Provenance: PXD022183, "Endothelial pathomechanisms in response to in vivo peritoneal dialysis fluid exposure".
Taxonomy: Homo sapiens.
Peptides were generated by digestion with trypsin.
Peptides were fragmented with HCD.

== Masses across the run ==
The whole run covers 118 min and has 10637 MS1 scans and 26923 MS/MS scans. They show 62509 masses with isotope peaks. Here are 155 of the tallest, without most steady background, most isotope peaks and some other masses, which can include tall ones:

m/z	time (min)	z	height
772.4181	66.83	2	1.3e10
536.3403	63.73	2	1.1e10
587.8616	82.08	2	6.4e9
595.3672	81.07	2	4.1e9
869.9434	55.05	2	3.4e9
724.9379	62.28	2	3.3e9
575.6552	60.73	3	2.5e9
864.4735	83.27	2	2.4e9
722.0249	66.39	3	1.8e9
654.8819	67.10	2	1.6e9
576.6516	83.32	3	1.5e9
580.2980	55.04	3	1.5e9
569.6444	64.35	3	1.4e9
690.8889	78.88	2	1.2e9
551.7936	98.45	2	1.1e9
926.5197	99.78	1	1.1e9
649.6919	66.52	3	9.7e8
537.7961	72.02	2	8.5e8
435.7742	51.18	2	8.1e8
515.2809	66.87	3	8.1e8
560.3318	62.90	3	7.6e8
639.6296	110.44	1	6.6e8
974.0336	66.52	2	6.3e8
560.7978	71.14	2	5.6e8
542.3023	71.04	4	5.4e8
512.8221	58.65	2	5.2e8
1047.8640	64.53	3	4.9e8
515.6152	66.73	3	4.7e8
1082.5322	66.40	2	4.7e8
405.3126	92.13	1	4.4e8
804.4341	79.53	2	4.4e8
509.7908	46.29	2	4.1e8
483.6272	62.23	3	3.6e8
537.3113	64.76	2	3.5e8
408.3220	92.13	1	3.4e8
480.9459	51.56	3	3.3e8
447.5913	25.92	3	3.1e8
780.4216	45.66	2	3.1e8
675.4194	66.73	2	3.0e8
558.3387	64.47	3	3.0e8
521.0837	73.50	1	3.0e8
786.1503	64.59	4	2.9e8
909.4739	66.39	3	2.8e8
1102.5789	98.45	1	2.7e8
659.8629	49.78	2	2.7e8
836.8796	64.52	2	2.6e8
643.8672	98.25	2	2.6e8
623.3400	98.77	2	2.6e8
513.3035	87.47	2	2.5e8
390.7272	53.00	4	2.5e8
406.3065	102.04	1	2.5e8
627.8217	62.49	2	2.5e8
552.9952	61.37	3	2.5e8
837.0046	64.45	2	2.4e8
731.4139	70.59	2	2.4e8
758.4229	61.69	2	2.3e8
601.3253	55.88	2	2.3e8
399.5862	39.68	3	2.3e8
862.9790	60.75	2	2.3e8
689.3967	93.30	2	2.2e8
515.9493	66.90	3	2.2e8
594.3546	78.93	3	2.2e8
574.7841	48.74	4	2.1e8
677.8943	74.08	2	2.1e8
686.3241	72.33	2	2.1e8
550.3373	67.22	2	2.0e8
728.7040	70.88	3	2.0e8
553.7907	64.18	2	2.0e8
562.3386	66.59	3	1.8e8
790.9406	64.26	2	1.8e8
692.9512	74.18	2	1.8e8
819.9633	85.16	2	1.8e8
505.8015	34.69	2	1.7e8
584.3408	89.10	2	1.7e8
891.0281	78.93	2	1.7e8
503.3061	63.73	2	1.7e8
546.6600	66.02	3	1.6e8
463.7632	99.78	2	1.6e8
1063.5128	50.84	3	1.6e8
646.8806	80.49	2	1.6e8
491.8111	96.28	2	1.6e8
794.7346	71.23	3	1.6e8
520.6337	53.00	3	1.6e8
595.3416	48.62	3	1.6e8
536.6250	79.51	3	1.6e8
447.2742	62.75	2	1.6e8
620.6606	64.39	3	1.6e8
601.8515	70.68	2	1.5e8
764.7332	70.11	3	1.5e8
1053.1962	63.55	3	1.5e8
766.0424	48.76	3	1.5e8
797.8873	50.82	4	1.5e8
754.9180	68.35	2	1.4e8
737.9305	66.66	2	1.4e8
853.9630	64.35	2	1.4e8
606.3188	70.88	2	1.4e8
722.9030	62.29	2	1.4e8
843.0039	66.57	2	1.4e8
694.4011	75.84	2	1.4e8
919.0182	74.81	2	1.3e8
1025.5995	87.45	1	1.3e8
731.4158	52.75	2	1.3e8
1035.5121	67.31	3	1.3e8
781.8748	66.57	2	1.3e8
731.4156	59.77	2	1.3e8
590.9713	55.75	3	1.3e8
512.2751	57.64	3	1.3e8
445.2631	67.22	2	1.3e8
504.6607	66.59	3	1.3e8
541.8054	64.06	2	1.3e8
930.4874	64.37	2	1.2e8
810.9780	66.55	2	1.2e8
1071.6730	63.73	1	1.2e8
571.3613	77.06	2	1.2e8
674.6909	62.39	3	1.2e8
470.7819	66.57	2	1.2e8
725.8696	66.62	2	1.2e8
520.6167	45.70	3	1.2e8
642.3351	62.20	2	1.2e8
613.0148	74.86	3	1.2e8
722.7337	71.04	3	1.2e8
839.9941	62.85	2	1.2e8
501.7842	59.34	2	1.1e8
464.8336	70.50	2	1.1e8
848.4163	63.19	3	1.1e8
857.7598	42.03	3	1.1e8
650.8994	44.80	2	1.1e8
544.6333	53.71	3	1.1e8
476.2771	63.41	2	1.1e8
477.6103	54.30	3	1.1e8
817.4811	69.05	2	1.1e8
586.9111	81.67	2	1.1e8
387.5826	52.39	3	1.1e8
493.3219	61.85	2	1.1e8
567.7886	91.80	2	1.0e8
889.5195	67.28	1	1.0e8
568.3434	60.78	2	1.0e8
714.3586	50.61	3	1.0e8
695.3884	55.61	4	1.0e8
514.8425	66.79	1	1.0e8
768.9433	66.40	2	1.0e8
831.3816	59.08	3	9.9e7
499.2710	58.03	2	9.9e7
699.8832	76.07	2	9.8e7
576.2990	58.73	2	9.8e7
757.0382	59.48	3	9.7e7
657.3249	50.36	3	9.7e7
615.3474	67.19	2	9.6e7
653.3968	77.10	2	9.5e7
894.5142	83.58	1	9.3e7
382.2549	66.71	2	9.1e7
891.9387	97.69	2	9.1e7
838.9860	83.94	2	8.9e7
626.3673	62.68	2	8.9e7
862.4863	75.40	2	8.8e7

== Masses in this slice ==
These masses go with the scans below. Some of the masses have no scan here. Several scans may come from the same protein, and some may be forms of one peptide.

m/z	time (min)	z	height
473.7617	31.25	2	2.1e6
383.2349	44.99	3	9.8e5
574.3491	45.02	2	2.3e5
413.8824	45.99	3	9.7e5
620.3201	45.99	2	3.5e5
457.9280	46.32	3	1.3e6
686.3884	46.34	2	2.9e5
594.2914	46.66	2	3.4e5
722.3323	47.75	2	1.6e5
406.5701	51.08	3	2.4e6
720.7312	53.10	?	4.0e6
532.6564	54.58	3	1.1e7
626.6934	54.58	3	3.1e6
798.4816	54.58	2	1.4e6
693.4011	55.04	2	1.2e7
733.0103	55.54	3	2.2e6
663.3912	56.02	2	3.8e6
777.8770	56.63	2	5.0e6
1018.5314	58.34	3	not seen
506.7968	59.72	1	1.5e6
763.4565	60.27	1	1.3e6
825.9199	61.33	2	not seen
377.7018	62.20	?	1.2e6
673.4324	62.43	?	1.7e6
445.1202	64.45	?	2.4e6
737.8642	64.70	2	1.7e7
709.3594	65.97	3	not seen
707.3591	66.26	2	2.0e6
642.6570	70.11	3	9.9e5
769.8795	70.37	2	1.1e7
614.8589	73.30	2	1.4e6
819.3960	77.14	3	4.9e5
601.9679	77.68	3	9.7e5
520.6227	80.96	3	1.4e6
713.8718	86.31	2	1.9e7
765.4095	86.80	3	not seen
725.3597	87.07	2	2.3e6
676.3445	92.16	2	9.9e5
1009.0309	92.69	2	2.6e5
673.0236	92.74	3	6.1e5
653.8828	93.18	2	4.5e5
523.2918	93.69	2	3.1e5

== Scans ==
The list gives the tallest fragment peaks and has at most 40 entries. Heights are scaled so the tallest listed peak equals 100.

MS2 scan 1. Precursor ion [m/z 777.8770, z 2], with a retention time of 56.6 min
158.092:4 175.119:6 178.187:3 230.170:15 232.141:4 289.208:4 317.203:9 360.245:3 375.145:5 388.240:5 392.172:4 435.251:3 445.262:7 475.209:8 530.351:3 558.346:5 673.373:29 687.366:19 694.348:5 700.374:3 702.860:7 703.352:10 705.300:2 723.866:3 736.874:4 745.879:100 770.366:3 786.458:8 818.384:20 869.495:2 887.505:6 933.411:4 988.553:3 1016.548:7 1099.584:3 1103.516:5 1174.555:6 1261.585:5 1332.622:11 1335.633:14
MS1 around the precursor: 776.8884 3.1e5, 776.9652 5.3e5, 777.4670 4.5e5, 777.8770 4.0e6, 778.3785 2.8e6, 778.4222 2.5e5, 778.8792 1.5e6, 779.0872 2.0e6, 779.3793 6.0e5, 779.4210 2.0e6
Candidate: (tmt)-SAGLDLTEM(ox)C(cam)GR
How sure: 99%
Could also be: none
Source protein: Enoyl-CoA delta isomerase 1, mitochondrial (ECI1, P42126)
Interpreted peaks: 158.092 (y1-NH3+); 175.119 (y1+); 230.170 (cleaved tag); 232.141 (y2+); 289.208 (a1+); 317.203 (b1+); 360.245 (a2+); 375.145 (y3-NH3+); 388.240 (b2+); 392.172 (y3+); 445.262 (b3+); 475.209 (y4-CH4SO+); 530.351 (a4+); 558.346 (b4+); 673.373 (b5+); 705.300 (y6-CH4SO+); 745.879 (p-CH4SO++); 786.458 (b6+); 818.384 (y7-CH4SO+); 869.495 (b7-H2O+); 887.505 (b7+); 933.411 (y8-CH4SO+); 988.553 (a8+); 1016.548 (b8+); 1099.584 (b9-CH4SO+); 1103.516 (y10-CH4SO+); 1174.555 (y11-CH4SO+)

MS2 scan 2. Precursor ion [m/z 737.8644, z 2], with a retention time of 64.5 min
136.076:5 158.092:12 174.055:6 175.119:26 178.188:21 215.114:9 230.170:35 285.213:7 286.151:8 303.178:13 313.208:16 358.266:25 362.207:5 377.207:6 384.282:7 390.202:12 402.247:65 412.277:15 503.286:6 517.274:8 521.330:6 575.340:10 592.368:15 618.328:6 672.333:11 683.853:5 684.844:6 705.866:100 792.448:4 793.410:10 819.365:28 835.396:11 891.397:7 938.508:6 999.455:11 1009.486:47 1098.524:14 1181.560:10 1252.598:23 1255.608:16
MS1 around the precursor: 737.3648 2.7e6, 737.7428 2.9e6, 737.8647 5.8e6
Candidate: (tmt)-M(ox)VYW(diox)TDVAGR
How sure: 90%
Could also be: none
Source protein: Nidogen-2 (NID2, Q14112)
Interpreted peaks: 136.076 (Y immonium); 158.092 (y1-NH3+); 175.119 (y1+); 215.114 (y2-NH3+); 230.170 (cleaved tag); 286.151 (y3-NH3+); 303.178 (y3+); 377.207 (b1+); 402.247 (y4+); 412.277 (b2-CH4SO+); 517.274 (y5+); 575.340 (b3-CH4SO+); 705.866 (p-CH4SO++); 793.410 (b4-CH4SO+); 819.365 (y7-NH3+); 999.455 (y8+); 1009.486 (b6-CH4SO+); 1098.524 (y9+)

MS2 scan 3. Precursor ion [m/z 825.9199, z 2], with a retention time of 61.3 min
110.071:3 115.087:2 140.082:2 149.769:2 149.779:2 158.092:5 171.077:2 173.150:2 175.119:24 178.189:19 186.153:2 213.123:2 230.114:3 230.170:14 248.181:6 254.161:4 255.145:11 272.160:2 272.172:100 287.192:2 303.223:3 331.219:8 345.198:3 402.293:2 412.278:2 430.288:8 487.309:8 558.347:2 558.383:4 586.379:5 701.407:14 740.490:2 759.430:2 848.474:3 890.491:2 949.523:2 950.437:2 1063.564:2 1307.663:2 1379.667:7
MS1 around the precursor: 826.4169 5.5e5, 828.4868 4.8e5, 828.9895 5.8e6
Candidate: (tmt)-TVGVDFTGSNGDPR
How sure: 99%
Could also be: none
Source protein: Copine-3 (CPNE3, O75131)
Interpreted peaks: 158.092 (y1-NH3+); 175.119 (y1+); 230.170 (cleaved tag); 254.161 (y2-H2O+); 255.145 (y2-NH3+); 272.172 (y2+); 303.223 (a1+); 331.219 (b1+); 402.293 (a2+); 412.278 (b2-H2O+); 430.288 (b2+); 487.309 (b3+); 558.383 (a4+); 586.379 (b4+); 701.407 (b5+); 848.474 (b6+); 949.523 (b7+); 950.437 (y9+); 1379.667 (b12+)

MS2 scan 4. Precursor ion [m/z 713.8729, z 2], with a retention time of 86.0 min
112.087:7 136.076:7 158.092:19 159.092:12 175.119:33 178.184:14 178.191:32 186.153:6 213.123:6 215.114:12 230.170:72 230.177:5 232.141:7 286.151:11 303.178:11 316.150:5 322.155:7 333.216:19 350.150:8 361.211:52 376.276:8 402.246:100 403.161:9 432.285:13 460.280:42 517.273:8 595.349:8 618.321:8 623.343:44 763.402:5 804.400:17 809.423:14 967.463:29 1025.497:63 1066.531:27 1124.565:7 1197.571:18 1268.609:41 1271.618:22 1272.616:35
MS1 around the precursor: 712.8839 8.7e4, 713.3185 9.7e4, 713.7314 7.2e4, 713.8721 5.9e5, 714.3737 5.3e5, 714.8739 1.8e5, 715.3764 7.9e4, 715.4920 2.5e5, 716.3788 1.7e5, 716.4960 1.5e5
Against scan 2, the neutral mass is about 47.98 Da lighter. Recurring here: that scan's y1+, y3+, y4+ and y5+.
Candidate: (tmt)-MVYWTDVAGR
How sure: 99%
Could also be: none
Source protein: Nidogen-2 (NID2, Q14112)
Interpreted peaks: 112.087 (R-NH3 immonium); 136.076 (Y immonium); 158.092 (y1-NH3+); 159.092 (W immonium); 175.119 (y1+); 215.114 (y2-NH3+); 230.170 (cleaved tag); 232.141 (y2+); 286.151 (y3-NH3+); 303.178 (y3+); 316.150 (int. TDV); 322.155 (int. YW-CO); 333.216 (a1+); 350.150 (int. YW); 361.211 (b1+); 402.246 (y4+); 403.161 (int. WTD); 432.285 (a2+); 460.280 (b2+); 517.273 (y5+); 595.349 (a3+); 618.321 (y6+); 623.343 (b3+); 804.400 (y7+); 809.423 (b4+); 967.463 (y8+); 1025.497 (b6+); 1066.531 (y9+); 1124.565 (b7+)

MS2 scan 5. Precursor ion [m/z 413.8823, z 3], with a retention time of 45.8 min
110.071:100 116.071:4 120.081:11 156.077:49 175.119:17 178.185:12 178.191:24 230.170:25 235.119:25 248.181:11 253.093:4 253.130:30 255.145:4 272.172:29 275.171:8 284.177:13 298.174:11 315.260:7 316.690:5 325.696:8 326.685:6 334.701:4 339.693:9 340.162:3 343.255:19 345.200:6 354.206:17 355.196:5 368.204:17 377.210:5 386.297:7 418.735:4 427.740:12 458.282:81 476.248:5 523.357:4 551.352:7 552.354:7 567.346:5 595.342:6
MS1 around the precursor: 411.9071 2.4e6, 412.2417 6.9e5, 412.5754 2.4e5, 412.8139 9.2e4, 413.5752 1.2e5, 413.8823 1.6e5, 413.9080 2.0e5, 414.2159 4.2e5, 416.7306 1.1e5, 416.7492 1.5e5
Candidate: (tmt)-IDHTGFSPH
How sure: 99%
Could also be: none
Source protein: Gamma-adducin (ADD3, Q9UEY8)
Interpreted peaks: 110.071 (H immonium); 120.081 (F immonium); 156.077 (y1+); 230.170 (cleaved tag); 235.119 (y2-H2O+); 253.093 (int. DH); 253.130 (y2+); 298.174 (b3++); 315.260 (a1+); 339.693 (b4-H2O++); 340.162 (y3+); 343.255 (b1+); 368.204 (b5-H2O++); 377.210 (b5++); 458.282 (b2+); 567.346 (a3+); 595.342 (b3+)

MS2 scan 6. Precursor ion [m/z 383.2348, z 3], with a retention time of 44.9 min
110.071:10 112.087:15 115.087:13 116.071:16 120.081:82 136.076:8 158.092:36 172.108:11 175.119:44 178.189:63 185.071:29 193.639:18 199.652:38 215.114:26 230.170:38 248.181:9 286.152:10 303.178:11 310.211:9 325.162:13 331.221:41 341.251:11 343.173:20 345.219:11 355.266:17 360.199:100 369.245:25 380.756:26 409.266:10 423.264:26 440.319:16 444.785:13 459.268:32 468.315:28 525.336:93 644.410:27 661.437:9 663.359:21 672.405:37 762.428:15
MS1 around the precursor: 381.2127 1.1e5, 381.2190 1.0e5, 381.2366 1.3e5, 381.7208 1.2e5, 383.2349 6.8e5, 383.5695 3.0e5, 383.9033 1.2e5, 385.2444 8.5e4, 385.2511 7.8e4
Candidate: (tmt)-RVGFVGAGR
How sure: 99%
Could also be: none
Source protein: Pyrroline-5-carboxylate reductase 3 (PYCR3, Q53H96)
Interpreted peaks: 112.087 (R-NH3 immonium); 120.081 (F immonium); 158.092 (y1-NH3+); 175.119 (y1+); 193.639 (b1++); 215.114 (y2-NH3+); 230.170 (cleaved tag); 286.152 (y3-NH3+); 303.178 (y3+); 343.173 (y4-NH3+); 345.219 (b4++); 360.199 (y4+); 423.264 (b6++); 459.268 (y5+); 468.315 (b2-NH3+); 525.336 (b3-NH3+); 663.359 (y7+); 672.405 (b4-NH3+); 762.428 (y8+)

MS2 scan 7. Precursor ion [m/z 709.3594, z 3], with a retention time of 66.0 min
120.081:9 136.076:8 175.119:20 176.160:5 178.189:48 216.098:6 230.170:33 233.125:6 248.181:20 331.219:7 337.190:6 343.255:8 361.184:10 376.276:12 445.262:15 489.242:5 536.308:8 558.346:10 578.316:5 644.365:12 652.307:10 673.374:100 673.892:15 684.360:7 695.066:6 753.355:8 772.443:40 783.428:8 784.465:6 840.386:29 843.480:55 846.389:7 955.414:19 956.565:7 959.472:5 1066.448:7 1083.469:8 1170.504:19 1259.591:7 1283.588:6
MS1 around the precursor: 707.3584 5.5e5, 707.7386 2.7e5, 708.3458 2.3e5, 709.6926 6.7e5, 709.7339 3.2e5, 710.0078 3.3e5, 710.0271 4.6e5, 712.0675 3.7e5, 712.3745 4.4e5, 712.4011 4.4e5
Candidate: (tmt)-SQIDVALSQDSTYQGER
How sure: 99%
Could also be: none
Source protein: Regulator of nonsense transcripts 1 (UPF1, Q92900)
Interpreted peaks: 136.076 (Y immonium); 175.119 (y1+); 216.098 (int. SQ); 230.170 (cleaved tag); 361.184 (y3+); 445.262 (b2+); 489.242 (y4+); 558.346 (b3+); 652.307 (y5+); 673.374 (b4+); 753.355 (y6+); 772.443 (b5+); 840.386 (y7+); 843.480 (b6+); 955.414 (y8+); 956.565 (b7+); 1066.448 (y9-NH3+); 1083.469 (y9+); 1170.504 (y10+); 1283.588 (y11+)

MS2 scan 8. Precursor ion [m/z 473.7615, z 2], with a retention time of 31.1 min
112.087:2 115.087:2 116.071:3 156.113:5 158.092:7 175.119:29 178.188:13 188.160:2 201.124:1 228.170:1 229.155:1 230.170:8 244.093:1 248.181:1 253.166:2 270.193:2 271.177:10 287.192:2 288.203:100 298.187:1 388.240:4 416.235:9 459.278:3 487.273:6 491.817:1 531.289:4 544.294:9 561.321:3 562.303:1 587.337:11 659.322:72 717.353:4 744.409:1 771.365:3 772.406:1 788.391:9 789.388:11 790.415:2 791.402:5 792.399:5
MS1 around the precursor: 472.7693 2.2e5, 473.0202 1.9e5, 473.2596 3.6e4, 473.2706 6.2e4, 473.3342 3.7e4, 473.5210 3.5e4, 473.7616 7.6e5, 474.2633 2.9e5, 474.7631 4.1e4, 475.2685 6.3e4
Candidate: (tmt)-GEAGDLR
How sure: 85%
Could also be: something unlisted 15%
Source protein: Caveolae-associated protein 1 (CAVIN1, Q6NZI2)
Interpreted peaks: 112.087 (R-NH3 immonium); 158.092 (y1-NH3+); 175.119 (y1+); 230.170 (cleaved tag); 244.093 (int. AGD); 270.193 (y2-H2O+); 271.177 (y2-NH3+); 287.192 (b1+); 288.203 (y2+); 388.240 (a2+); 416.235 (b2+); 459.278 (a3+); 487.273 (b3+); 531.289 (y5+); 544.294 (b4+); 659.322 (b5+); 744.409 (a6+); 772.406 (b6+)

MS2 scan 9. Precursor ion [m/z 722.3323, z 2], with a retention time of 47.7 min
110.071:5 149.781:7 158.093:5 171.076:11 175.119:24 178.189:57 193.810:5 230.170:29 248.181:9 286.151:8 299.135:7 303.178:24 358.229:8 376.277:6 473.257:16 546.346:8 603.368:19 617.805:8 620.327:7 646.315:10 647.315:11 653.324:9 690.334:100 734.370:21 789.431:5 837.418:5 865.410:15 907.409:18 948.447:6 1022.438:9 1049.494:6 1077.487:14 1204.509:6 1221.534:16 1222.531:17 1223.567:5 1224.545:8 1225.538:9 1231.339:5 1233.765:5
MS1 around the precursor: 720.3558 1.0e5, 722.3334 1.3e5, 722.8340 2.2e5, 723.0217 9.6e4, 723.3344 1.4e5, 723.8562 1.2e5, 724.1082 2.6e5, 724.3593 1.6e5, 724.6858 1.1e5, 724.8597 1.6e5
Candidate: (tmt)-QDFNMM(ox)EQR
How sure: 90%
Could also be: (tmt)-QDFNM(ox)MEQR 5%
Too few site-determining ions to place the modification firmly.
Source protein: Gamma-adducin (ADD3, Q9UEY8)
Interpreted peaks (best match): 158.093 (y1-NH3+); 175.119 (y1+); 230.170 (cleaved tag); 286.151 (y2-NH3+); 303.178 (y2+); 358.229 (b1+); 473.257 (b2+); 620.327 (b3+); 690.334 (p-CH4SO++); 734.370 (b4+); 837.418 (a5+); 865.410 (b5+); 907.409 (y7-CH4SO+); 948.447 (b6-CH4SO+); 1022.438 (y8-CH4SO+); 1077.487 (b7-CH4SO+)

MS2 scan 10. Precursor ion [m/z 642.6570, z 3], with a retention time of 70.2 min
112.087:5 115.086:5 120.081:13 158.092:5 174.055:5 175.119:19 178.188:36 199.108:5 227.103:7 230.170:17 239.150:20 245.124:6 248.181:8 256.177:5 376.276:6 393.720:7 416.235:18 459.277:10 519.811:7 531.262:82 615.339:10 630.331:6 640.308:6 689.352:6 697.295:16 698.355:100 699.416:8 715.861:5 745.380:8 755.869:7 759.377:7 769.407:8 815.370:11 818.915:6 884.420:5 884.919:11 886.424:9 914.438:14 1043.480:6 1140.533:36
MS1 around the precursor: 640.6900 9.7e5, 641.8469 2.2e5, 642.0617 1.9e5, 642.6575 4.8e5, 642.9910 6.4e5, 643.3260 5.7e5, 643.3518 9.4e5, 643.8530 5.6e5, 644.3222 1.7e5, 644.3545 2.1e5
Candidate: (tmt)-ADDVRPEVTW(diox)SFSR
How sure: 90%
Could also be: none
Source protein: Prostaglandin F2 receptor negative regulator (PTGFRN, Q9P2B2)
Interpreted peaks: 112.087 (R-NH3 immonium); 120.081 (F immonium); 158.092 (y1-NH3+); 175.119 (y1+); 199.108 (int. PE-CO); 227.103 (int. PE); 230.170 (cleaved tag); 245.124 (y2-NH3+); 256.177 (int. VR); 393.720 (b5++); 416.235 (b2+); 531.262 (b3+); 630.331 (b4+); 640.308 (y10-NH3++); 689.352 (y11-H2O++); 697.295 (y5-NH3+); 698.355 (y11++); 715.861 (b10++); 755.869 (y12++); 759.377 (b11++); 769.407 (b5-NH3+); 815.370 (y6+); 914.438 (y7+); 1043.480 (y8+); 1140.533 (y9+)

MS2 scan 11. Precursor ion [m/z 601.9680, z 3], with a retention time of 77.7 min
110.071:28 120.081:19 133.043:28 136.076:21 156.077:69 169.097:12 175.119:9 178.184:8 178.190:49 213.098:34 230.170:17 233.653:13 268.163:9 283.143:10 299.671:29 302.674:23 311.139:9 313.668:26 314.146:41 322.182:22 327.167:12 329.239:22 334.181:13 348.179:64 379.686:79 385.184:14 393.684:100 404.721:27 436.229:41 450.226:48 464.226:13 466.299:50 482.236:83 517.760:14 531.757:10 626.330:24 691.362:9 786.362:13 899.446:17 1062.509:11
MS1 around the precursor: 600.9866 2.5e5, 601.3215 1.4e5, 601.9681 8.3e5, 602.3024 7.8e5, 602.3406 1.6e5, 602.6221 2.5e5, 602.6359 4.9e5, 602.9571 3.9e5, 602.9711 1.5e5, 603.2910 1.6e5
Candidate: (tmt)-VHC(cam)C(cam)LYFIPATGH
How sure: 99%
Could also be: none
Source protein: Septin-9 (SEPTIN9, Q9UHD8)
Interpreted peaks: 110.071 (H immonium); 120.081 (F immonium); 133.043 (C(cam) immonium); 136.076 (Y immonium); 156.077 (y1+); 169.097 (int. PA); 213.098 (y2+); 230.170 (cleaved tag); 233.653 (b2++); 283.143 (int. YF-CO); 311.139 (int. YF); 313.668 (b3++); 314.146 (y3+); 327.167 (int. PATG); 329.239 (b1+); 385.184 (y4+); 393.684 (b4++); 450.226 (b5++); 464.226 (y5-H2O+); 466.299 (b2+); 482.236 (y5+); 531.757 (b6++); 626.330 (b3+); 786.362 (b4+); 899.446 (b5+); 1062.509 (b6+)

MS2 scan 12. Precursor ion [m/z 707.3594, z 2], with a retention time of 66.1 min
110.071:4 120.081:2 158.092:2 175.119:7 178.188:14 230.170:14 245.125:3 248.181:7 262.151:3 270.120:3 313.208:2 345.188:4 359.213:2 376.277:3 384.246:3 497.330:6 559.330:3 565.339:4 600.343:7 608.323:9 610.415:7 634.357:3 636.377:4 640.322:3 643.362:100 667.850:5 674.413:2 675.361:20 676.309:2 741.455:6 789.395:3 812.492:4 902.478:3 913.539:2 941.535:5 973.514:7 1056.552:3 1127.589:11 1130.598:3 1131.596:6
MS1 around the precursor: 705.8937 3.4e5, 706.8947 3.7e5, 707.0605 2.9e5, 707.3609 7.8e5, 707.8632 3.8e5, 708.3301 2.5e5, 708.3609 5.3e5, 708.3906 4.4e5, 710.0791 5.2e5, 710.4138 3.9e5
Candidate: (tmt)-M(ox)ALLM(ox)AEMSR
How sure: 70%
Could also be: (tmt)-M(ox)ALLMAEM(ox)SR 20%
Too few site-determining ions to place the modification firmly.
Source protein: Vinculin (VCL, P18206)
Interpreted peaks (best match): 158.092 (y1-NH3+); 175.119 (y1+); 230.170 (cleaved tag); 245.125 (y2-NH3+); 262.151 (y2+); 384.246 (b2-CH4SO+); 497.330 (b3-CH4SO+); 610.415 (b4-CH4SO+); 674.413 (b4+); 675.361 (p-CH4SO++); 676.309 (y6-CH4SO+); 789.395 (y7-CH4SO+); 902.478 (y8-CH4SO+); 973.514 (y9-CH4SO+)

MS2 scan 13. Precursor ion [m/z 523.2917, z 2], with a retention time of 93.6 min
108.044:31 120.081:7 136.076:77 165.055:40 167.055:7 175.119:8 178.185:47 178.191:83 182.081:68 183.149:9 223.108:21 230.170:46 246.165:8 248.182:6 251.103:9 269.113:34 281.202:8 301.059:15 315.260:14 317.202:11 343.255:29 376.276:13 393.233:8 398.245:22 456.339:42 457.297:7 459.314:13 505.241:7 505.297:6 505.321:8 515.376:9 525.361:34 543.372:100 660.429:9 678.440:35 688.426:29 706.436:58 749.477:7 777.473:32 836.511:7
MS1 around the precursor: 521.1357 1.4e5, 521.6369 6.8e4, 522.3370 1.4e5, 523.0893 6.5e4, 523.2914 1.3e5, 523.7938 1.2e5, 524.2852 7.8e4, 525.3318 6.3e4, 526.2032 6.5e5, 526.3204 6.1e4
Candidate: (tmt)-LLSYASY
How sure: 99%
Could also be: none
Source protein: MICOS complex subunit MIC60 (IMMT, Q16891)
Interpreted peaks: 136.076 (Y immonium); 182.081 (y1+); 230.170 (cleaved tag); 251.103 (y2-H2O+); 269.113 (y2+); 315.260 (a1+); 343.255 (b1+); 456.339 (b2+); 515.376 (a3+); 525.361 (b3-H2O+); 543.372 (b3+); 678.440 (a4+); 688.426 (b4-H2O+); 706.436 (b4+); 749.477 (a5+); 777.473 (b5+)

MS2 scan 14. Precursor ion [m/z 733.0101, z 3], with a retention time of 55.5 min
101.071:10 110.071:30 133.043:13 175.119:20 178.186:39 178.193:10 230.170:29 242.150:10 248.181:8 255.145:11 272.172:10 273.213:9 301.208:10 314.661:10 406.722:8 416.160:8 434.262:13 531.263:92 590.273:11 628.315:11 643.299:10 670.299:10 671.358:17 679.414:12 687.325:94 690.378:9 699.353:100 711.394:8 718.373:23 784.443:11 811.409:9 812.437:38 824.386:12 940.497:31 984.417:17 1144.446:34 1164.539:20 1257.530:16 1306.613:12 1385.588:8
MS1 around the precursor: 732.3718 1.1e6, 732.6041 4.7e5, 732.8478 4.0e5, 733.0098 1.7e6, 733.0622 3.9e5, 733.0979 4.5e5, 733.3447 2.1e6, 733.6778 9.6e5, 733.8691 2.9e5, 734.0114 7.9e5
Candidate: (tmt)-GEDPALQIC(cam)C(cam)HPGC(cam)TPR
How sure: 99%
Could also be: none
Source protein: Arylsulfatase A (ARSA, P15289)
Interpreted peaks: 101.071 (Q immonium); 110.071 (H immonium); 133.043 (C(cam) immonium); 175.119 (y1+); 230.170 (cleaved tag); 242.150 (int. LQ); 255.145 (y2-NH3+); 272.172 (y2+); 416.160 (int. PGC(cam)T); 531.263 (b3+); 590.273 (y5+); 628.315 (b4+); 670.299 (y6-NH3+); 671.358 (a5+); 687.325 (y6+); 699.353 (b5+); 784.443 (a6+); 812.437 (b6+); 824.386 (y7+); 940.497 (b7+); 984.417 (y8+); 1144.446 (y9+); 1257.530 (y10+); 1385.588 (y11+)

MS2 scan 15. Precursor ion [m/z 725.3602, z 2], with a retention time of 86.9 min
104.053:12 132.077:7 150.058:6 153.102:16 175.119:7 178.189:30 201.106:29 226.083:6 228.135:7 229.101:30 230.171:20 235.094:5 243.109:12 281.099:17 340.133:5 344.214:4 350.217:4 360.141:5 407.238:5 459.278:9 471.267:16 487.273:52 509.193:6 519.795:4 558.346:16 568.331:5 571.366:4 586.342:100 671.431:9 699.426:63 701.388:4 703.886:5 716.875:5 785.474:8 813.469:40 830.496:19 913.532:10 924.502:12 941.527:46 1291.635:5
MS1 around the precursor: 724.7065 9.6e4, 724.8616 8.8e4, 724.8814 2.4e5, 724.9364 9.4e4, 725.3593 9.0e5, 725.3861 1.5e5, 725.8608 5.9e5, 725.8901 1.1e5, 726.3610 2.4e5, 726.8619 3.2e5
Candidate: (tmt)-AGEVINQPMMM
How sure: 99%
Could also be: none
Source protein: Vinculin (VCL, P18206)
Interpreted peaks: 104.053 (M immonium); 150.058 (y1+); 201.106 (int. PM-CO); 228.135 (int. IN); 229.101 (int. PM); 230.171 (cleaved tag); 243.109 (int. NQ); 281.099 (y2+); 360.141 (int. PMM); 459.278 (a3+); 487.273 (b3+); 509.193 (y4+); 558.346 (a4+); 568.331 (b4-H2O+); 586.342 (b4+); 671.431 (a5+); 699.426 (b5+); 785.474 (a6+); 813.469 (b6+); 913.532 (a7+); 924.502 (b7-NH3+); 941.527 (b7+)

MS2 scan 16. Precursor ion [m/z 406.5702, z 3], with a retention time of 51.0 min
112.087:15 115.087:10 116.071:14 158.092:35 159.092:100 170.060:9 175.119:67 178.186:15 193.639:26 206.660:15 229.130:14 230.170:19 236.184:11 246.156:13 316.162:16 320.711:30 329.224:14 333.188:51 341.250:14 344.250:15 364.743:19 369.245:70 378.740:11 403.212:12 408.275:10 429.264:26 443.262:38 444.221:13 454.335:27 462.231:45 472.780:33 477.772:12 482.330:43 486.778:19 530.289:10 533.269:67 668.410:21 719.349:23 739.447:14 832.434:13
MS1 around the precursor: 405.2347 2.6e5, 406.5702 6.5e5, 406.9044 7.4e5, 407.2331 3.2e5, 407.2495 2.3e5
Candidate: (tmt)-RLWAESAR
How sure: 99%
Could also be: none
Source protein: Retinol dehydrogenase 13 (RDH13, Q8NBN7)
Interpreted peaks: 112.087 (R-NH3 immonium); 158.092 (y1-NH3+); 159.092 (W immonium); 175.119 (y1+); 193.639 (b1++); 229.130 (y2-NH3+); 230.170 (cleaved tag); 246.156 (y2+); 316.162 (y3-NH3+); 333.188 (y3+); 378.740 (b4++); 443.262 (b5++); 444.221 (y4-H2O+); 462.231 (y4+); 477.772 (b6-H2O++); 482.330 (b2-NH3+); 486.778 (b6++); 533.269 (y5+); 668.410 (b3-NH3+); 719.349 (y6+); 739.447 (b4-NH3+); 832.434 (y7+)

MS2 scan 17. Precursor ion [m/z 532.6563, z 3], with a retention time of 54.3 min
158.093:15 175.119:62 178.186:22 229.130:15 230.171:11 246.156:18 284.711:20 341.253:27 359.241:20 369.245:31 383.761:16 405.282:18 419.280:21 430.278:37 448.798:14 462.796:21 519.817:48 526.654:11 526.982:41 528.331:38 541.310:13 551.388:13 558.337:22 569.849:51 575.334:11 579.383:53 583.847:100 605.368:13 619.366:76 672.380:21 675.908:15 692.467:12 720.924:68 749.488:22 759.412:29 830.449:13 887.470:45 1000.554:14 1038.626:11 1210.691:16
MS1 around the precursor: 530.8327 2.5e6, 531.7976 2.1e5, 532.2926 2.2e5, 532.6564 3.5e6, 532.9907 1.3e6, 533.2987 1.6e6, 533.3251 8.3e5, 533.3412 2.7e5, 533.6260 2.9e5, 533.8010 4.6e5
Candidate: (tmt)-RPLLGASNQALAR
How sure: 99%
Could also be: none
Source protein: Eosinophil peroxidase (EPX, P11678)
Interpreted peaks: 158.093 (y1-NH3+); 175.119 (y1+); 229.130 (y2-NH3+); 230.171 (cleaved tag); 246.156 (y2+); 359.241 (y3+); 383.761 (b5++); 419.280 (b6++); 430.278 (y4+); 462.796 (b7++); 519.817 (b8++); 526.654 (p-H2O+++); 526.982 (p-NH3+++); 541.310 (y5-NH3+); 558.337 (y5+); 575.334 (b9-NH3++); 579.383 (b3-NH3+); 583.847 (b9++); 619.366 (b10++); 672.380 (y6+); 675.908 (b11++); 692.467 (b4-NH3+); 749.488 (b5-NH3+); 759.412 (y7+); 830.449 (y8+); 887.470 (y9+); 1000.554 (y10+); 1038.626 (b8+); 1210.691 (y12+)

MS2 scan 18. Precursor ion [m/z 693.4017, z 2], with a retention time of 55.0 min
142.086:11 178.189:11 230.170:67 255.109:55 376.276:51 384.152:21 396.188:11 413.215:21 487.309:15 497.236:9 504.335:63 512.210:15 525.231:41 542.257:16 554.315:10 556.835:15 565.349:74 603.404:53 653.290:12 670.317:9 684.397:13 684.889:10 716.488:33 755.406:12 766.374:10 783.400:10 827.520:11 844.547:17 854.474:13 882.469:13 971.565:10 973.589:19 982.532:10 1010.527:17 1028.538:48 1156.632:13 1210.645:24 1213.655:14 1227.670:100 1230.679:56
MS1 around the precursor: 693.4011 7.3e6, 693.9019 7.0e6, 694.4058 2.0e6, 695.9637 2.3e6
Candidate: (ac)-VDREQLVQK(tmt)
How sure: 99%
Could also be: none
Source protein: 14-3-3 protein gamma (YWHAG, P61981)
Interpreted peaks: 142.086 (b1+); 230.170 (cleaved tag); 376.276 (y1+); 396.188 (b3-NH3+); 413.215 (b3+); 487.309 (y2-NH3+); 504.335 (y2+); 525.231 (b4-NH3+); 542.257 (b4+); 556.835 (y7-NH3++); 565.349 (y7++); 603.404 (y3+); 653.290 (b5-NH3+); 670.317 (b5+); 684.397 (p-H2O++); 684.889 (p-NH3++); 716.488 (y4+); 755.406 (a6+); 766.374 (b6-NH3+); 783.400 (b6+); 827.520 (y5-NH3+); 844.547 (y5+); 854.474 (a7+); 882.469 (b7+); 973.589 (y6+); 982.532 (a8+); 1010.527 (b8+)

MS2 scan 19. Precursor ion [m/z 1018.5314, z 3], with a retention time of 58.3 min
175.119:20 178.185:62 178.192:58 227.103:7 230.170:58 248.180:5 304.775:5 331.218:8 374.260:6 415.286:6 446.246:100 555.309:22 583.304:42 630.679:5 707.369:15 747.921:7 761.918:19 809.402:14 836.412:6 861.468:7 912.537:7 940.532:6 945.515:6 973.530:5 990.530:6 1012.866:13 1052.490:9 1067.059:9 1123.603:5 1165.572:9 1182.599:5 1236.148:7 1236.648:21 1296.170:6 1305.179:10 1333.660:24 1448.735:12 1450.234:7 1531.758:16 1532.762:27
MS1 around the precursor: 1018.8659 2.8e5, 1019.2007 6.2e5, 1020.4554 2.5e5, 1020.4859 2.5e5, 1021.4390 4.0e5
Candidate: (tmt)-TDHPEIGEGK(tmt)PTPALSEEASSSSIR
How sure: 99%
Could also be: none
Source protein: MICOS complex subunit MIC60 (IMMT, Q16891)
Interpreted peaks: 175.119 (y1+); 227.103 (int. PE); 230.170 (cleaved tag); 331.218 (b1+); 415.286 (int. GK(tmt)); 446.246 (b2+); 555.309 (a3+); 583.304 (b3+); 707.369 (y7+); 761.918 (b10++); 809.402 (b5+); 836.412 (y8+); 973.530 (y17++); 1012.866 (p-NH3+++); 1052.490 (y10+); 1165.572 (b9+); 1236.148 (y22++); 1296.170 (y23-NH3++); 1333.660 (y13+); 1531.758 (y15+); 1532.762 (y15+ isotope)

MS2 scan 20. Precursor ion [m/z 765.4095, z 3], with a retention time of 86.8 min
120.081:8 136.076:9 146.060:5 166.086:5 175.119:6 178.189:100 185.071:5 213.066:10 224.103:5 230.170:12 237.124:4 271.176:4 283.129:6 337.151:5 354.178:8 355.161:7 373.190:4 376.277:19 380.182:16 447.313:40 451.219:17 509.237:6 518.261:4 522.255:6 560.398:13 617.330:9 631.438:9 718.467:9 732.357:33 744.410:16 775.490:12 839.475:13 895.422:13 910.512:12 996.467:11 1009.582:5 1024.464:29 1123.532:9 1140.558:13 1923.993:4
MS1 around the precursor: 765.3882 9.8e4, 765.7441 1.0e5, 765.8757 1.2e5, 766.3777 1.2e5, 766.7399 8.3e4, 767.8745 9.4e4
Candidate: unknown

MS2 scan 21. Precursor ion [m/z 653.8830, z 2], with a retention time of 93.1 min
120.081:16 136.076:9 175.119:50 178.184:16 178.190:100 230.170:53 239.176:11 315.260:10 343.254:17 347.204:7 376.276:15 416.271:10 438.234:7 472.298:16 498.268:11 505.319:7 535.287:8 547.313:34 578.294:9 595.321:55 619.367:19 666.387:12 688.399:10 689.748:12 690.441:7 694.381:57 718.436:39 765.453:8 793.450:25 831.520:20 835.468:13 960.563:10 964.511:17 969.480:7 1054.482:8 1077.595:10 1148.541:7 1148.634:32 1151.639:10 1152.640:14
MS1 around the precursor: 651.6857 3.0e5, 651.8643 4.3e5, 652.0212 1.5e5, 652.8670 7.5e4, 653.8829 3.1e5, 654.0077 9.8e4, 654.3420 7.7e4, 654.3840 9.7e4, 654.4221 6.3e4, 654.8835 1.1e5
Candidate: (tmt)-IEFVIETAR
How sure: 99%
Could also be: none
Source protein: Probable E3 ubiquitin-protein ligase IRF2BPL (IRF2BPL, Q9H1B7)
Interpreted peaks: 120.081 (F immonium); 175.119 (y1+); 230.170 (cleaved tag); 315.260 (a1+); 343.254 (b1+); 347.204 (y3+); 472.298 (b2+); 619.367 (b3+); 688.399 (y6+); 690.441 (a4+); 718.436 (b4+); 831.520 (b5+); 835.468 (y7+); 960.563 (b6+); 964.511 (y8+)

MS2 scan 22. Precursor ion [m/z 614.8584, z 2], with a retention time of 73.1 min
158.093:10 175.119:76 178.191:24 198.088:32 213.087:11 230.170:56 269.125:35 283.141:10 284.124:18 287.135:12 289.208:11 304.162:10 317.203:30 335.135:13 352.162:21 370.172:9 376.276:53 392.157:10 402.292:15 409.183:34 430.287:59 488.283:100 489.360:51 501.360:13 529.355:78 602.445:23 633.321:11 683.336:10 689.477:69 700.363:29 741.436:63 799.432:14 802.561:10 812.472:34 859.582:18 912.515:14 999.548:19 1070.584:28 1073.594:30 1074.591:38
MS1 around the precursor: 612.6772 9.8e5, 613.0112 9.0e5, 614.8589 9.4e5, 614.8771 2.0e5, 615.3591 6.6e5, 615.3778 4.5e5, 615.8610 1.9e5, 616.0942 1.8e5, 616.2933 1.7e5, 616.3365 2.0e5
Candidate: (tmt)-SLVPDALER
How sure: 99%
Could also be: none
Source protein: Serine racemase (SRR, Q9GZT4)
Interpreted peaks: 158.093 (y1-NH3+); 175.119 (y1+); 213.087 (int. PD); 230.170 (cleaved tag); 284.124 (int. PDA); 287.135 (y2-NH3+); 289.208 (a1+); 304.162 (y2+); 317.203 (b1+); 402.292 (a2+); 430.287 (b2+); 488.283 (y4+); 501.360 (a3+); 529.355 (b3+); 683.336 (y6-NH3+); 700.363 (y6+); 741.436 (b5+); 799.432 (y7+); 812.472 (b6+); 912.515 (y8+)

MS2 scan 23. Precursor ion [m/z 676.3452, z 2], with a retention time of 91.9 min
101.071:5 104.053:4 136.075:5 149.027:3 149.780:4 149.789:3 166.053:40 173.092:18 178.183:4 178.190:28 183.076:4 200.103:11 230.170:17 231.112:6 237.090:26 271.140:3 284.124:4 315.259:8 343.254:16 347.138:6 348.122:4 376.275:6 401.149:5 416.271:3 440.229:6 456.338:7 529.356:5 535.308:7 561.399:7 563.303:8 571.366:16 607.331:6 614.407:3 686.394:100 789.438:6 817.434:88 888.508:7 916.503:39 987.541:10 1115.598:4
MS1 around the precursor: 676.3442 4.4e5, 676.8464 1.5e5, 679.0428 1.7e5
Candidate: (tmt)-LIDDMVAQAM(ox)
How sure: 99%
Could also be: none
Source protein: Isocitrate dehydrogenase [NADP] cytoplasmic (IDH1, O75874)
Interpreted peaks: 101.071 (Q immonium); 104.053 (M immonium); 166.053 (y1+); 173.092 (y2-CH4SO+); 200.103 (int. AQ); 230.170 (cleaved tag); 237.090 (y2+); 271.140 (int. AQA); 315.259 (a1+); 343.254 (b1+); 347.138 (y3-H2O+); 348.122 (y3-NH3+); 456.338 (b2+); 571.366 (b3+); 686.394 (b4+); 789.438 (a5+); 817.434 (b5+); 888.508 (a6+); 916.503 (b6+); 987.541 (b7+); 1115.598 (b8+)

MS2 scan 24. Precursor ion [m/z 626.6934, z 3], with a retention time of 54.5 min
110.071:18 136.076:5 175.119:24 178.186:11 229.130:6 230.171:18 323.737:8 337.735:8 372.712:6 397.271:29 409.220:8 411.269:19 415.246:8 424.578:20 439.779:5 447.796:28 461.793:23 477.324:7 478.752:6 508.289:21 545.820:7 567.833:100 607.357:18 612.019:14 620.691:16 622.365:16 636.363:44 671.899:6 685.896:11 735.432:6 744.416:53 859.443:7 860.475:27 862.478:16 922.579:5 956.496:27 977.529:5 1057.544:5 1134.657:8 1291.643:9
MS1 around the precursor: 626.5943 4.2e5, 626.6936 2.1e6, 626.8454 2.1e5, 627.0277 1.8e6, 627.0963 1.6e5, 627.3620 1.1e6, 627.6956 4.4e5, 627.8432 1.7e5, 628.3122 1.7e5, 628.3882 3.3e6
Candidate: (tmt)-K(tmt)SFTPDHVVYAR
How sure: 99%
Could also be: none
Source protein: Caveolae-associated protein 1 (CAVIN1, Q6NZI2)
Interpreted peaks: 110.071 (H immonium); 136.076 (Y immonium); 175.119 (y1+); 229.130 (y2-NH3+); 230.171 (cleaved tag); 337.735 (b2++); 372.712 (y6++); 409.220 (y3+); 411.269 (b3++); 461.793 (b4++); 478.752 (y8++); 508.289 (y4+); 567.833 (b6++); 607.357 (y5+); 620.691 (p-H2O+++); 636.363 (b7++); 685.896 (b8++); 735.432 (b9++); 744.416 (y6+); 859.443 (y7+); 922.579 (b4+); 956.496 (y8+); 1057.544 (y9+); 1134.657 (b6+); 1291.643 (y11+)

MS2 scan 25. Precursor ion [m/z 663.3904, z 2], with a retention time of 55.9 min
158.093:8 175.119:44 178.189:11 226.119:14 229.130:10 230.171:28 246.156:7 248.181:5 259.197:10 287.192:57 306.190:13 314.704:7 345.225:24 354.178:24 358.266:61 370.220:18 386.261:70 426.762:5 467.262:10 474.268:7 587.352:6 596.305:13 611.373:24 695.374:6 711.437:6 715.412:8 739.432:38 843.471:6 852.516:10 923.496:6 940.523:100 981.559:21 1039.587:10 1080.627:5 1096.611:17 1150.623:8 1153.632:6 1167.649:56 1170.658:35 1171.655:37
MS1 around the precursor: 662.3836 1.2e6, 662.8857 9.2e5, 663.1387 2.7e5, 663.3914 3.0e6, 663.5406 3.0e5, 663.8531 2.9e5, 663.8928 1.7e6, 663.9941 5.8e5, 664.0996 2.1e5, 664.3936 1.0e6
Candidate: (tmt)-GVPQQIEVAR
How sure: 99%
Could also be: none
Source protein: Far upstream element-binding protein 3 (FUBP3, Q96I24)
Interpreted peaks: 158.093 (y1-NH3+); 175.119 (y1+); 226.119 (int. PQ); 229.130 (y2-NH3+); 230.171 (cleaved tag); 246.156 (y2+); 259.197 (a1+); 287.192 (b1+); 345.225 (y3+); 354.178 (int. PQQ); 358.266 (a2+); 386.261 (b2+); 467.262 (int. PQQI); 474.268 (y4+); 587.352 (y5+); 596.305 (int. PQQIE); 611.373 (b4+); 695.374 (int. PQQIEV); 711.437 (a5+); 715.412 (y6+); 739.432 (b5+); 843.471 (y7+); 852.516 (b6+); 923.496 (y8-NH3+); 940.523 (y8+); 981.559 (b7+); 1039.587 (y9+); 1080.627 (b8+)

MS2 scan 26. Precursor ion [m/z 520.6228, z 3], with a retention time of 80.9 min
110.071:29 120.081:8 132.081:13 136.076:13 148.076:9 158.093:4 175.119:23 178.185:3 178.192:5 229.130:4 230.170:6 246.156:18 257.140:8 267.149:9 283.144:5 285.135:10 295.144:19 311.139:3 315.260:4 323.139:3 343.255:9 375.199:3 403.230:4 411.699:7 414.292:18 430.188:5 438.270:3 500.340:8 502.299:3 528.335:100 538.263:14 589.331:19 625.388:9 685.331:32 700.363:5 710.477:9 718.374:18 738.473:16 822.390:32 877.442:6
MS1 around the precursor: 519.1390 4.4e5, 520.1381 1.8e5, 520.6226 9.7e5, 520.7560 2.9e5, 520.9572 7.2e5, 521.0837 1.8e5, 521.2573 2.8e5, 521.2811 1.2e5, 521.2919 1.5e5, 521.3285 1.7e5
Candidate: (tmt)-LANPLHFYEAR
How sure: 99%
Could also be: none
Source protein: Nidogen-2 (NID2, Q14112)
Interpreted peaks: 110.071 (H immonium); 120.081 (F immonium); 136.076 (Y immonium); 158.093 (y1-NH3+); 175.119 (y1+); 229.130 (y2-NH3+); 230.170 (cleaved tag); 246.156 (y2+); 257.140 (int. HF-CO); 283.144 (int. FY-CO); 285.135 (int. HF); 311.139 (int. FY); 315.260 (a1+); 343.255 (b1+); 375.199 (y3+); 411.699 (y6++); 414.292 (b2+); 438.270 (b6++); 500.340 (a3+); 528.335 (b3+); 538.263 (y4+); 625.388 (b4+); 685.331 (y5+); 710.477 (a5+); 738.473 (b5+); 822.390 (y6+)

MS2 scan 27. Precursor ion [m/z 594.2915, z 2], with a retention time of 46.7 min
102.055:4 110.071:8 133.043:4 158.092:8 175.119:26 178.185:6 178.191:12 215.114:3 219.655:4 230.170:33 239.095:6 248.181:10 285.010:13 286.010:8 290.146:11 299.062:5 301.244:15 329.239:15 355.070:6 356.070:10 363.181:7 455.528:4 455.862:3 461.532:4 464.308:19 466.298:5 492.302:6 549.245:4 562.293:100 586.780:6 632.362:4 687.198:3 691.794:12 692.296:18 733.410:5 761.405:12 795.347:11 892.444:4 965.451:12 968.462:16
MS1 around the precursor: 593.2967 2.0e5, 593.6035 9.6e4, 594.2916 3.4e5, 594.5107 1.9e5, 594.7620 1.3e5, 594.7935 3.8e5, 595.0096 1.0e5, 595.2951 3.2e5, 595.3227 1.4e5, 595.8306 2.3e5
Candidate: (tmt)-VYM(ox)GEMGR
How sure: 98%
Could also be: none
Source protein: NADPH--cytochrome P450 reductase (POR, P16435)
Interpreted peaks: 102.055 (E immonium); 158.092 (y1-NH3+); 175.119 (y1+); 215.114 (y2-NH3+); 230.170 (cleaved tag); 301.244 (a1+); 329.239 (b1+); 363.181 (y3+); 464.308 (a2+); 492.302 (b2+); 549.245 (y5+); 562.293 (p-CH4SO++); 632.362 (b4-CH4SO+); 761.405 (b5-CH4SO+); 795.347 (y7-CH4SO+); 892.444 (b6-CH4SO+)

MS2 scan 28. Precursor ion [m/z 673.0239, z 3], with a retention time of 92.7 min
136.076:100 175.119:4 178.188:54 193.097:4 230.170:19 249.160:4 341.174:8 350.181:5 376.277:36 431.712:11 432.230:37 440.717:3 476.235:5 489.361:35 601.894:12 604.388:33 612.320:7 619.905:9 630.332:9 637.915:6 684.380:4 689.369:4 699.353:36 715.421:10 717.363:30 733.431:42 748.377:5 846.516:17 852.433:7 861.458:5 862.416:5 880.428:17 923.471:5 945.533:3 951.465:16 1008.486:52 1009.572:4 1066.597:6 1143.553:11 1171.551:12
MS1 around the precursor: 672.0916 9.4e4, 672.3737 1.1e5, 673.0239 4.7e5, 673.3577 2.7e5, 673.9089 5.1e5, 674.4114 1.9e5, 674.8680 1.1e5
Candidate: (tmt)-SDPTSYAGYIEDLK(tmt)
How sure: 99%
Could also be: none
Source protein: Sodium/potassium-transporting ATPase subunit beta-3 (ATP1B3, P54709)
Interpreted peaks: 136.076 (Y immonium); 230.170 (cleaved tag); 376.277 (y1+); 432.230 (b2+); 489.361 (y2+); 604.388 (y3+); 612.320 (b4-H2O+); 630.332 (b4+); 689.369 (a5+); 699.353 (b5-H2O+); 715.421 (y4-H2O+); 717.363 (b5+); 733.431 (y4+); 846.516 (y5+); 852.433 (a6+); 862.416 (b6-H2O+); 880.428 (b6+); 923.471 (a7+); 951.465 (b7+); 1008.486 (b8+); 1009.572 (y6+); 1066.597 (y7+); 1143.553 (a9+); 1171.551 (b9+)

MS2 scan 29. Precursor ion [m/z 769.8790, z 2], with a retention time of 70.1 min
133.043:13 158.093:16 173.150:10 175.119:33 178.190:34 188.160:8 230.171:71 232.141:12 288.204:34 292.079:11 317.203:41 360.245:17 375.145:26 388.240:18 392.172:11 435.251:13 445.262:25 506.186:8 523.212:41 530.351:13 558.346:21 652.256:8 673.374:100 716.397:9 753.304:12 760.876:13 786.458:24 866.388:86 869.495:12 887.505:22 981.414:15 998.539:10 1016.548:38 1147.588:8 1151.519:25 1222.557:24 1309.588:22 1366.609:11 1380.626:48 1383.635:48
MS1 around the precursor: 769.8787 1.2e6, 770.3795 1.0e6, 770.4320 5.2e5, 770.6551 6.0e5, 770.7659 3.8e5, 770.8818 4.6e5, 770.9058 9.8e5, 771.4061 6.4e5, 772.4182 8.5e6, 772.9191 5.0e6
Against scan 1, the neutral mass is about 16.00 Da lighter. Shared peaks include scan 1's b4+, b5+, b6+, b7+, b8+, y1+, y2+ and y3+.
Candidate: (tmt)-SAGLDLTEMC(cam)GR
How sure: 99%
Could also be: none
Source protein: Enoyl-CoA delta isomerase 1, mitochondrial (ECI1, P42126)
Interpreted peaks: 133.043 (C(cam) immonium); 158.093 (y1-NH3+); 175.119 (y1+); 230.171 (cleaved tag); 232.141 (y2+); 292.079 (int. MC(cam)); 317.203 (b1+); 360.245 (a2+); 375.145 (y3-NH3+); 388.240 (b2+); 392.172 (y3+); 445.262 (b3+); 506.186 (y4-NH3+); 523.212 (y4+); 530.351 (a4+); 558.346 (b4+); 652.256 (y5+); 673.374 (b5+); 753.304 (y6+); 760.876 (p-H2O++); 786.458 (b6+); 866.388 (y7+); 869.495 (b7-H2O+); 887.505 (b7+); 981.414 (y8+); 998.539 (b8-H2O+); 1016.548 (b8+); 1147.588 (b9+); 1151.519 (y10+); 1222.557 (y11+)

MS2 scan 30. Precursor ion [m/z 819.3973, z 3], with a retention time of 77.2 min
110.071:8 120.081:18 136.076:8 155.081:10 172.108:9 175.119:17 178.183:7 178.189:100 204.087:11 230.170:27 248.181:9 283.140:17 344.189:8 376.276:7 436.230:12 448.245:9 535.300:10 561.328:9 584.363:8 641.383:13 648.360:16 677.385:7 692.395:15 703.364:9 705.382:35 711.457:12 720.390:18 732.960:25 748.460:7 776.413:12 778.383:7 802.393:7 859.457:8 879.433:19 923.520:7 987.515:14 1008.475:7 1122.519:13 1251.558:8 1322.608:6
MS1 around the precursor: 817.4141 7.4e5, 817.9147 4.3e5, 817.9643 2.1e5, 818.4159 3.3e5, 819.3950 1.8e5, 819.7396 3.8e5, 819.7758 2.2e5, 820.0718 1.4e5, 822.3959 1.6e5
Candidate: (tmt)-AM(ox)LSGPGQFAENETNEVNFR
How sure: 99%
Could also be: none
Source protein: Elongin-C (ELOC, Q15369)
Interpreted peaks: 120.081 (F immonium); 175.119 (y1+); 230.170 (cleaved tag); 283.140 (int. PGQ); 436.230 (y3+); 448.245 (b2+); 535.300 (y4+); 561.328 (b3+); 584.363 (b4-CH4SO+); 641.383 (b5-CH4SO+); 648.360 (b4+); 677.385 (a5+); 705.382 (b5+); 778.383 (y6+); 859.457 (b7+); 879.433 (y7+); 923.520 (b8-CH4SO+); 987.515 (b8+); 1008.475 (y8+); 1122.519 (y9+); 1251.558 (y10+); 1322.608 (y11+)

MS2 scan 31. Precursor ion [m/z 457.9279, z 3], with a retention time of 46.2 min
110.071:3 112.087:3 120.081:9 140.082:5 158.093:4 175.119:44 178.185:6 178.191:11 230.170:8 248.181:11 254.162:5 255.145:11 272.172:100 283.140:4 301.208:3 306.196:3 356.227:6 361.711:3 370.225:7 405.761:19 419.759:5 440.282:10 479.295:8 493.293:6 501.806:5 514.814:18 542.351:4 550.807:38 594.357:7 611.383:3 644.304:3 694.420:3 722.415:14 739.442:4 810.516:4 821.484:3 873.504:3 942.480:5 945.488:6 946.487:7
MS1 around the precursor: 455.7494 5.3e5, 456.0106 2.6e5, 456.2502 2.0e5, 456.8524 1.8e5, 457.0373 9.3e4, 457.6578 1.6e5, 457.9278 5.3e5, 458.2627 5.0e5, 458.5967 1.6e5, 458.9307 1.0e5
Candidate: (tmt)-ARPGQVFDPR
How sure: 99%
Could also be: none
Source protein: Mpv17-like protein 2 (MPV17L2, Q567V2)
Interpreted peaks: 112.087 (R-NH3 immonium); 120.081 (F immonium); 158.093 (y1-NH3+); 175.119 (y1+); 230.170 (cleaved tag); 254.162 (y2-H2O+); 255.145 (y2-NH3+); 272.172 (y2+); 283.140 (int. PGQ); 301.208 (b1+); 306.196 (b4++); 361.711 (b5-NH3++); 370.225 (b5++); 419.759 (b6++); 440.282 (b2-NH3+); 493.293 (b7++); 550.807 (b8++); 594.357 (b4-NH3+); 611.383 (b4+); 644.304 (int. PGQVFD); 722.415 (b5-NH3+); 739.442 (b5+); 821.484 (b6-NH3+)

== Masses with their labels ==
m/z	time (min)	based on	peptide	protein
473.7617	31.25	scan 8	(tmt)-GEAGDLR	CAVIN1
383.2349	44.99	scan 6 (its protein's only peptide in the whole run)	(tmt)-RVGFVGAGR	PYCR3 (rests on one peptide)
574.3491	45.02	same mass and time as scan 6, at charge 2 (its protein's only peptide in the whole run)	(tmt)-RVGFVGAGR	PYCR3 (rests on one peptide)
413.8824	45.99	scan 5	(tmt)-IDHTGFSPH	ADD3
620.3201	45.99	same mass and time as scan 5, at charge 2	(tmt)-IDHTGFSPH	ADD3
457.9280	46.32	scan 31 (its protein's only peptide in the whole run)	(tmt)-ARPGQVFDPR	MPV17L2 (rests on one peptide)
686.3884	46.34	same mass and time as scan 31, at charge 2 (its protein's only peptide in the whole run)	(tmt)-ARPGQVFDPR	MPV17L2 (rests on one peptide)
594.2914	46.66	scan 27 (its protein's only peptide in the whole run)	(tmt)-VYM(ox)GEMGR	POR (rests on one peptide)
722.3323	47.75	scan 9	(tmt)-QDFNMM(ox)EQR (site uncertain)	ADD3
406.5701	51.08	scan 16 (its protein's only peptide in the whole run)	(tmt)-RLWAESAR	RDH13 (rests on one peptide)
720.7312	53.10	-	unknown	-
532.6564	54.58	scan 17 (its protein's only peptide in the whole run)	(tmt)-RPLLGASNQALAR	EPX (rests on one peptide)
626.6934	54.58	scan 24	(tmt)-K(tmt)SFTPDHVVYAR	CAVIN1
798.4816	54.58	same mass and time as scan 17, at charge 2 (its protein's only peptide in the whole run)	(tmt)-RPLLGASNQALAR	EPX (rests on one peptide)
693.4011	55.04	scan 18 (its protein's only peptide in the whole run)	(ac)-VDREQLVQK(tmt)	YWHAG (rests on one peptide)
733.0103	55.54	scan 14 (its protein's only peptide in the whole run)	(tmt)-GEDPALQIC(cam)C(cam)HPGC(cam)TPR	ARSA (rests on one peptide)
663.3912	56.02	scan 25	(tmt)-GVPQQIEVAR	FUBP3
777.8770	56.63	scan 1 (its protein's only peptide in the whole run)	(tmt)-SAGLDLTEM(ox)C(cam)GR	ECI1 (rests on one peptide)
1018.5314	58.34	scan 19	(tmt)-TDHPEIGEGK(tmt)PTPALSEEASSSSIR	IMMT
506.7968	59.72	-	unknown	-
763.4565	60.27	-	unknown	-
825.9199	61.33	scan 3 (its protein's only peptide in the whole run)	(tmt)-TVGVDFTGSNGDPR	CPNE3 (rests on one peptide)
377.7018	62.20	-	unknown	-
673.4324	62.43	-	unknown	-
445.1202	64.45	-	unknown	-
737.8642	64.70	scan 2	(tmt)-M(ox)VYW(diox)TDVAGR	NID2
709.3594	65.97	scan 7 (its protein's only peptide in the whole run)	(tmt)-SQIDVALSQDSTYQGER	UPF1 (rests on one peptide)
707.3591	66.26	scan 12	(tmt)-M(ox)ALLM(ox)AEMSR (site uncertain)	VCL
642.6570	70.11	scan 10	(tmt)-ADDVRPEVTW(diox)SFSR	PTGFRN
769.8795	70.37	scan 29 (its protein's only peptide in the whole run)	(tmt)-SAGLDLTEMC(cam)GR	ECI1 (rests on one peptide)
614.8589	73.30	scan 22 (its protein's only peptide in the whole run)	(tmt)-SLVPDALER	SRR (rests on one peptide)
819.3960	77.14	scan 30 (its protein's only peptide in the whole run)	(tmt)-AM(ox)LSGPGQFAENETNEVNFR	ELOC (rests on one peptide)
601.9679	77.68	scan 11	(tmt)-VHC(cam)C(cam)LYFIPATGH	SEPTIN9
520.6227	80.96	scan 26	(tmt)-LANPLHFYEAR	NID2
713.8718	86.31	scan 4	(tmt)-MVYWTDVAGR	NID2
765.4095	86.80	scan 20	unknown	-
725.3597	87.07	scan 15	(tmt)-AGEVINQPMMM	VCL
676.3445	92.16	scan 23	(tmt)-LIDDMVAQAM(ox)	IDH1
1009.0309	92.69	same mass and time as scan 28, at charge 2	(tmt)-SDPTSYAGYIEDLK(tmt)	ATP1B3
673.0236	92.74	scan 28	(tmt)-SDPTSYAGYIEDLK(tmt)	ATP1B3
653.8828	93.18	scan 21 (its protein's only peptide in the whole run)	(tmt)-IEFVIETAR	IRF2BPL (rests on one peptide)
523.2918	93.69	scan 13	(tmt)-LLSYASY	IMMT

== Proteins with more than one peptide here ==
- Scans 2, 4 and 26: 2 peptides of Nidogen-2 (NID2, Q14112). These scans cover residues 61-71 and 1155-1164 of its 1375 residues.
- Scans 5 and 9: 2 peptides of Gamma-adducin (ADD3, Q9UEY8). These scans cover residues 47-55 and 208-216 of its 706 residues.
- Scans 8 and 24: 2 peptides of Caveolae-associated protein 1 (CAVIN1, Q6NZI2). These scans cover residues 299-310 and 356-362 of its 390 residues.
- Scans 12 and 15: 2 peptides of Vinculin (VCL, P18206). These scans cover residues 890-900 and 994-1003 of its 1134 residues.
- Scans 13 and 19: 2 peptides of MICOS complex subunit MIC60 (IMMT, Q16891). These scans cover residues 171-195 and 690-696 of its 758 residues.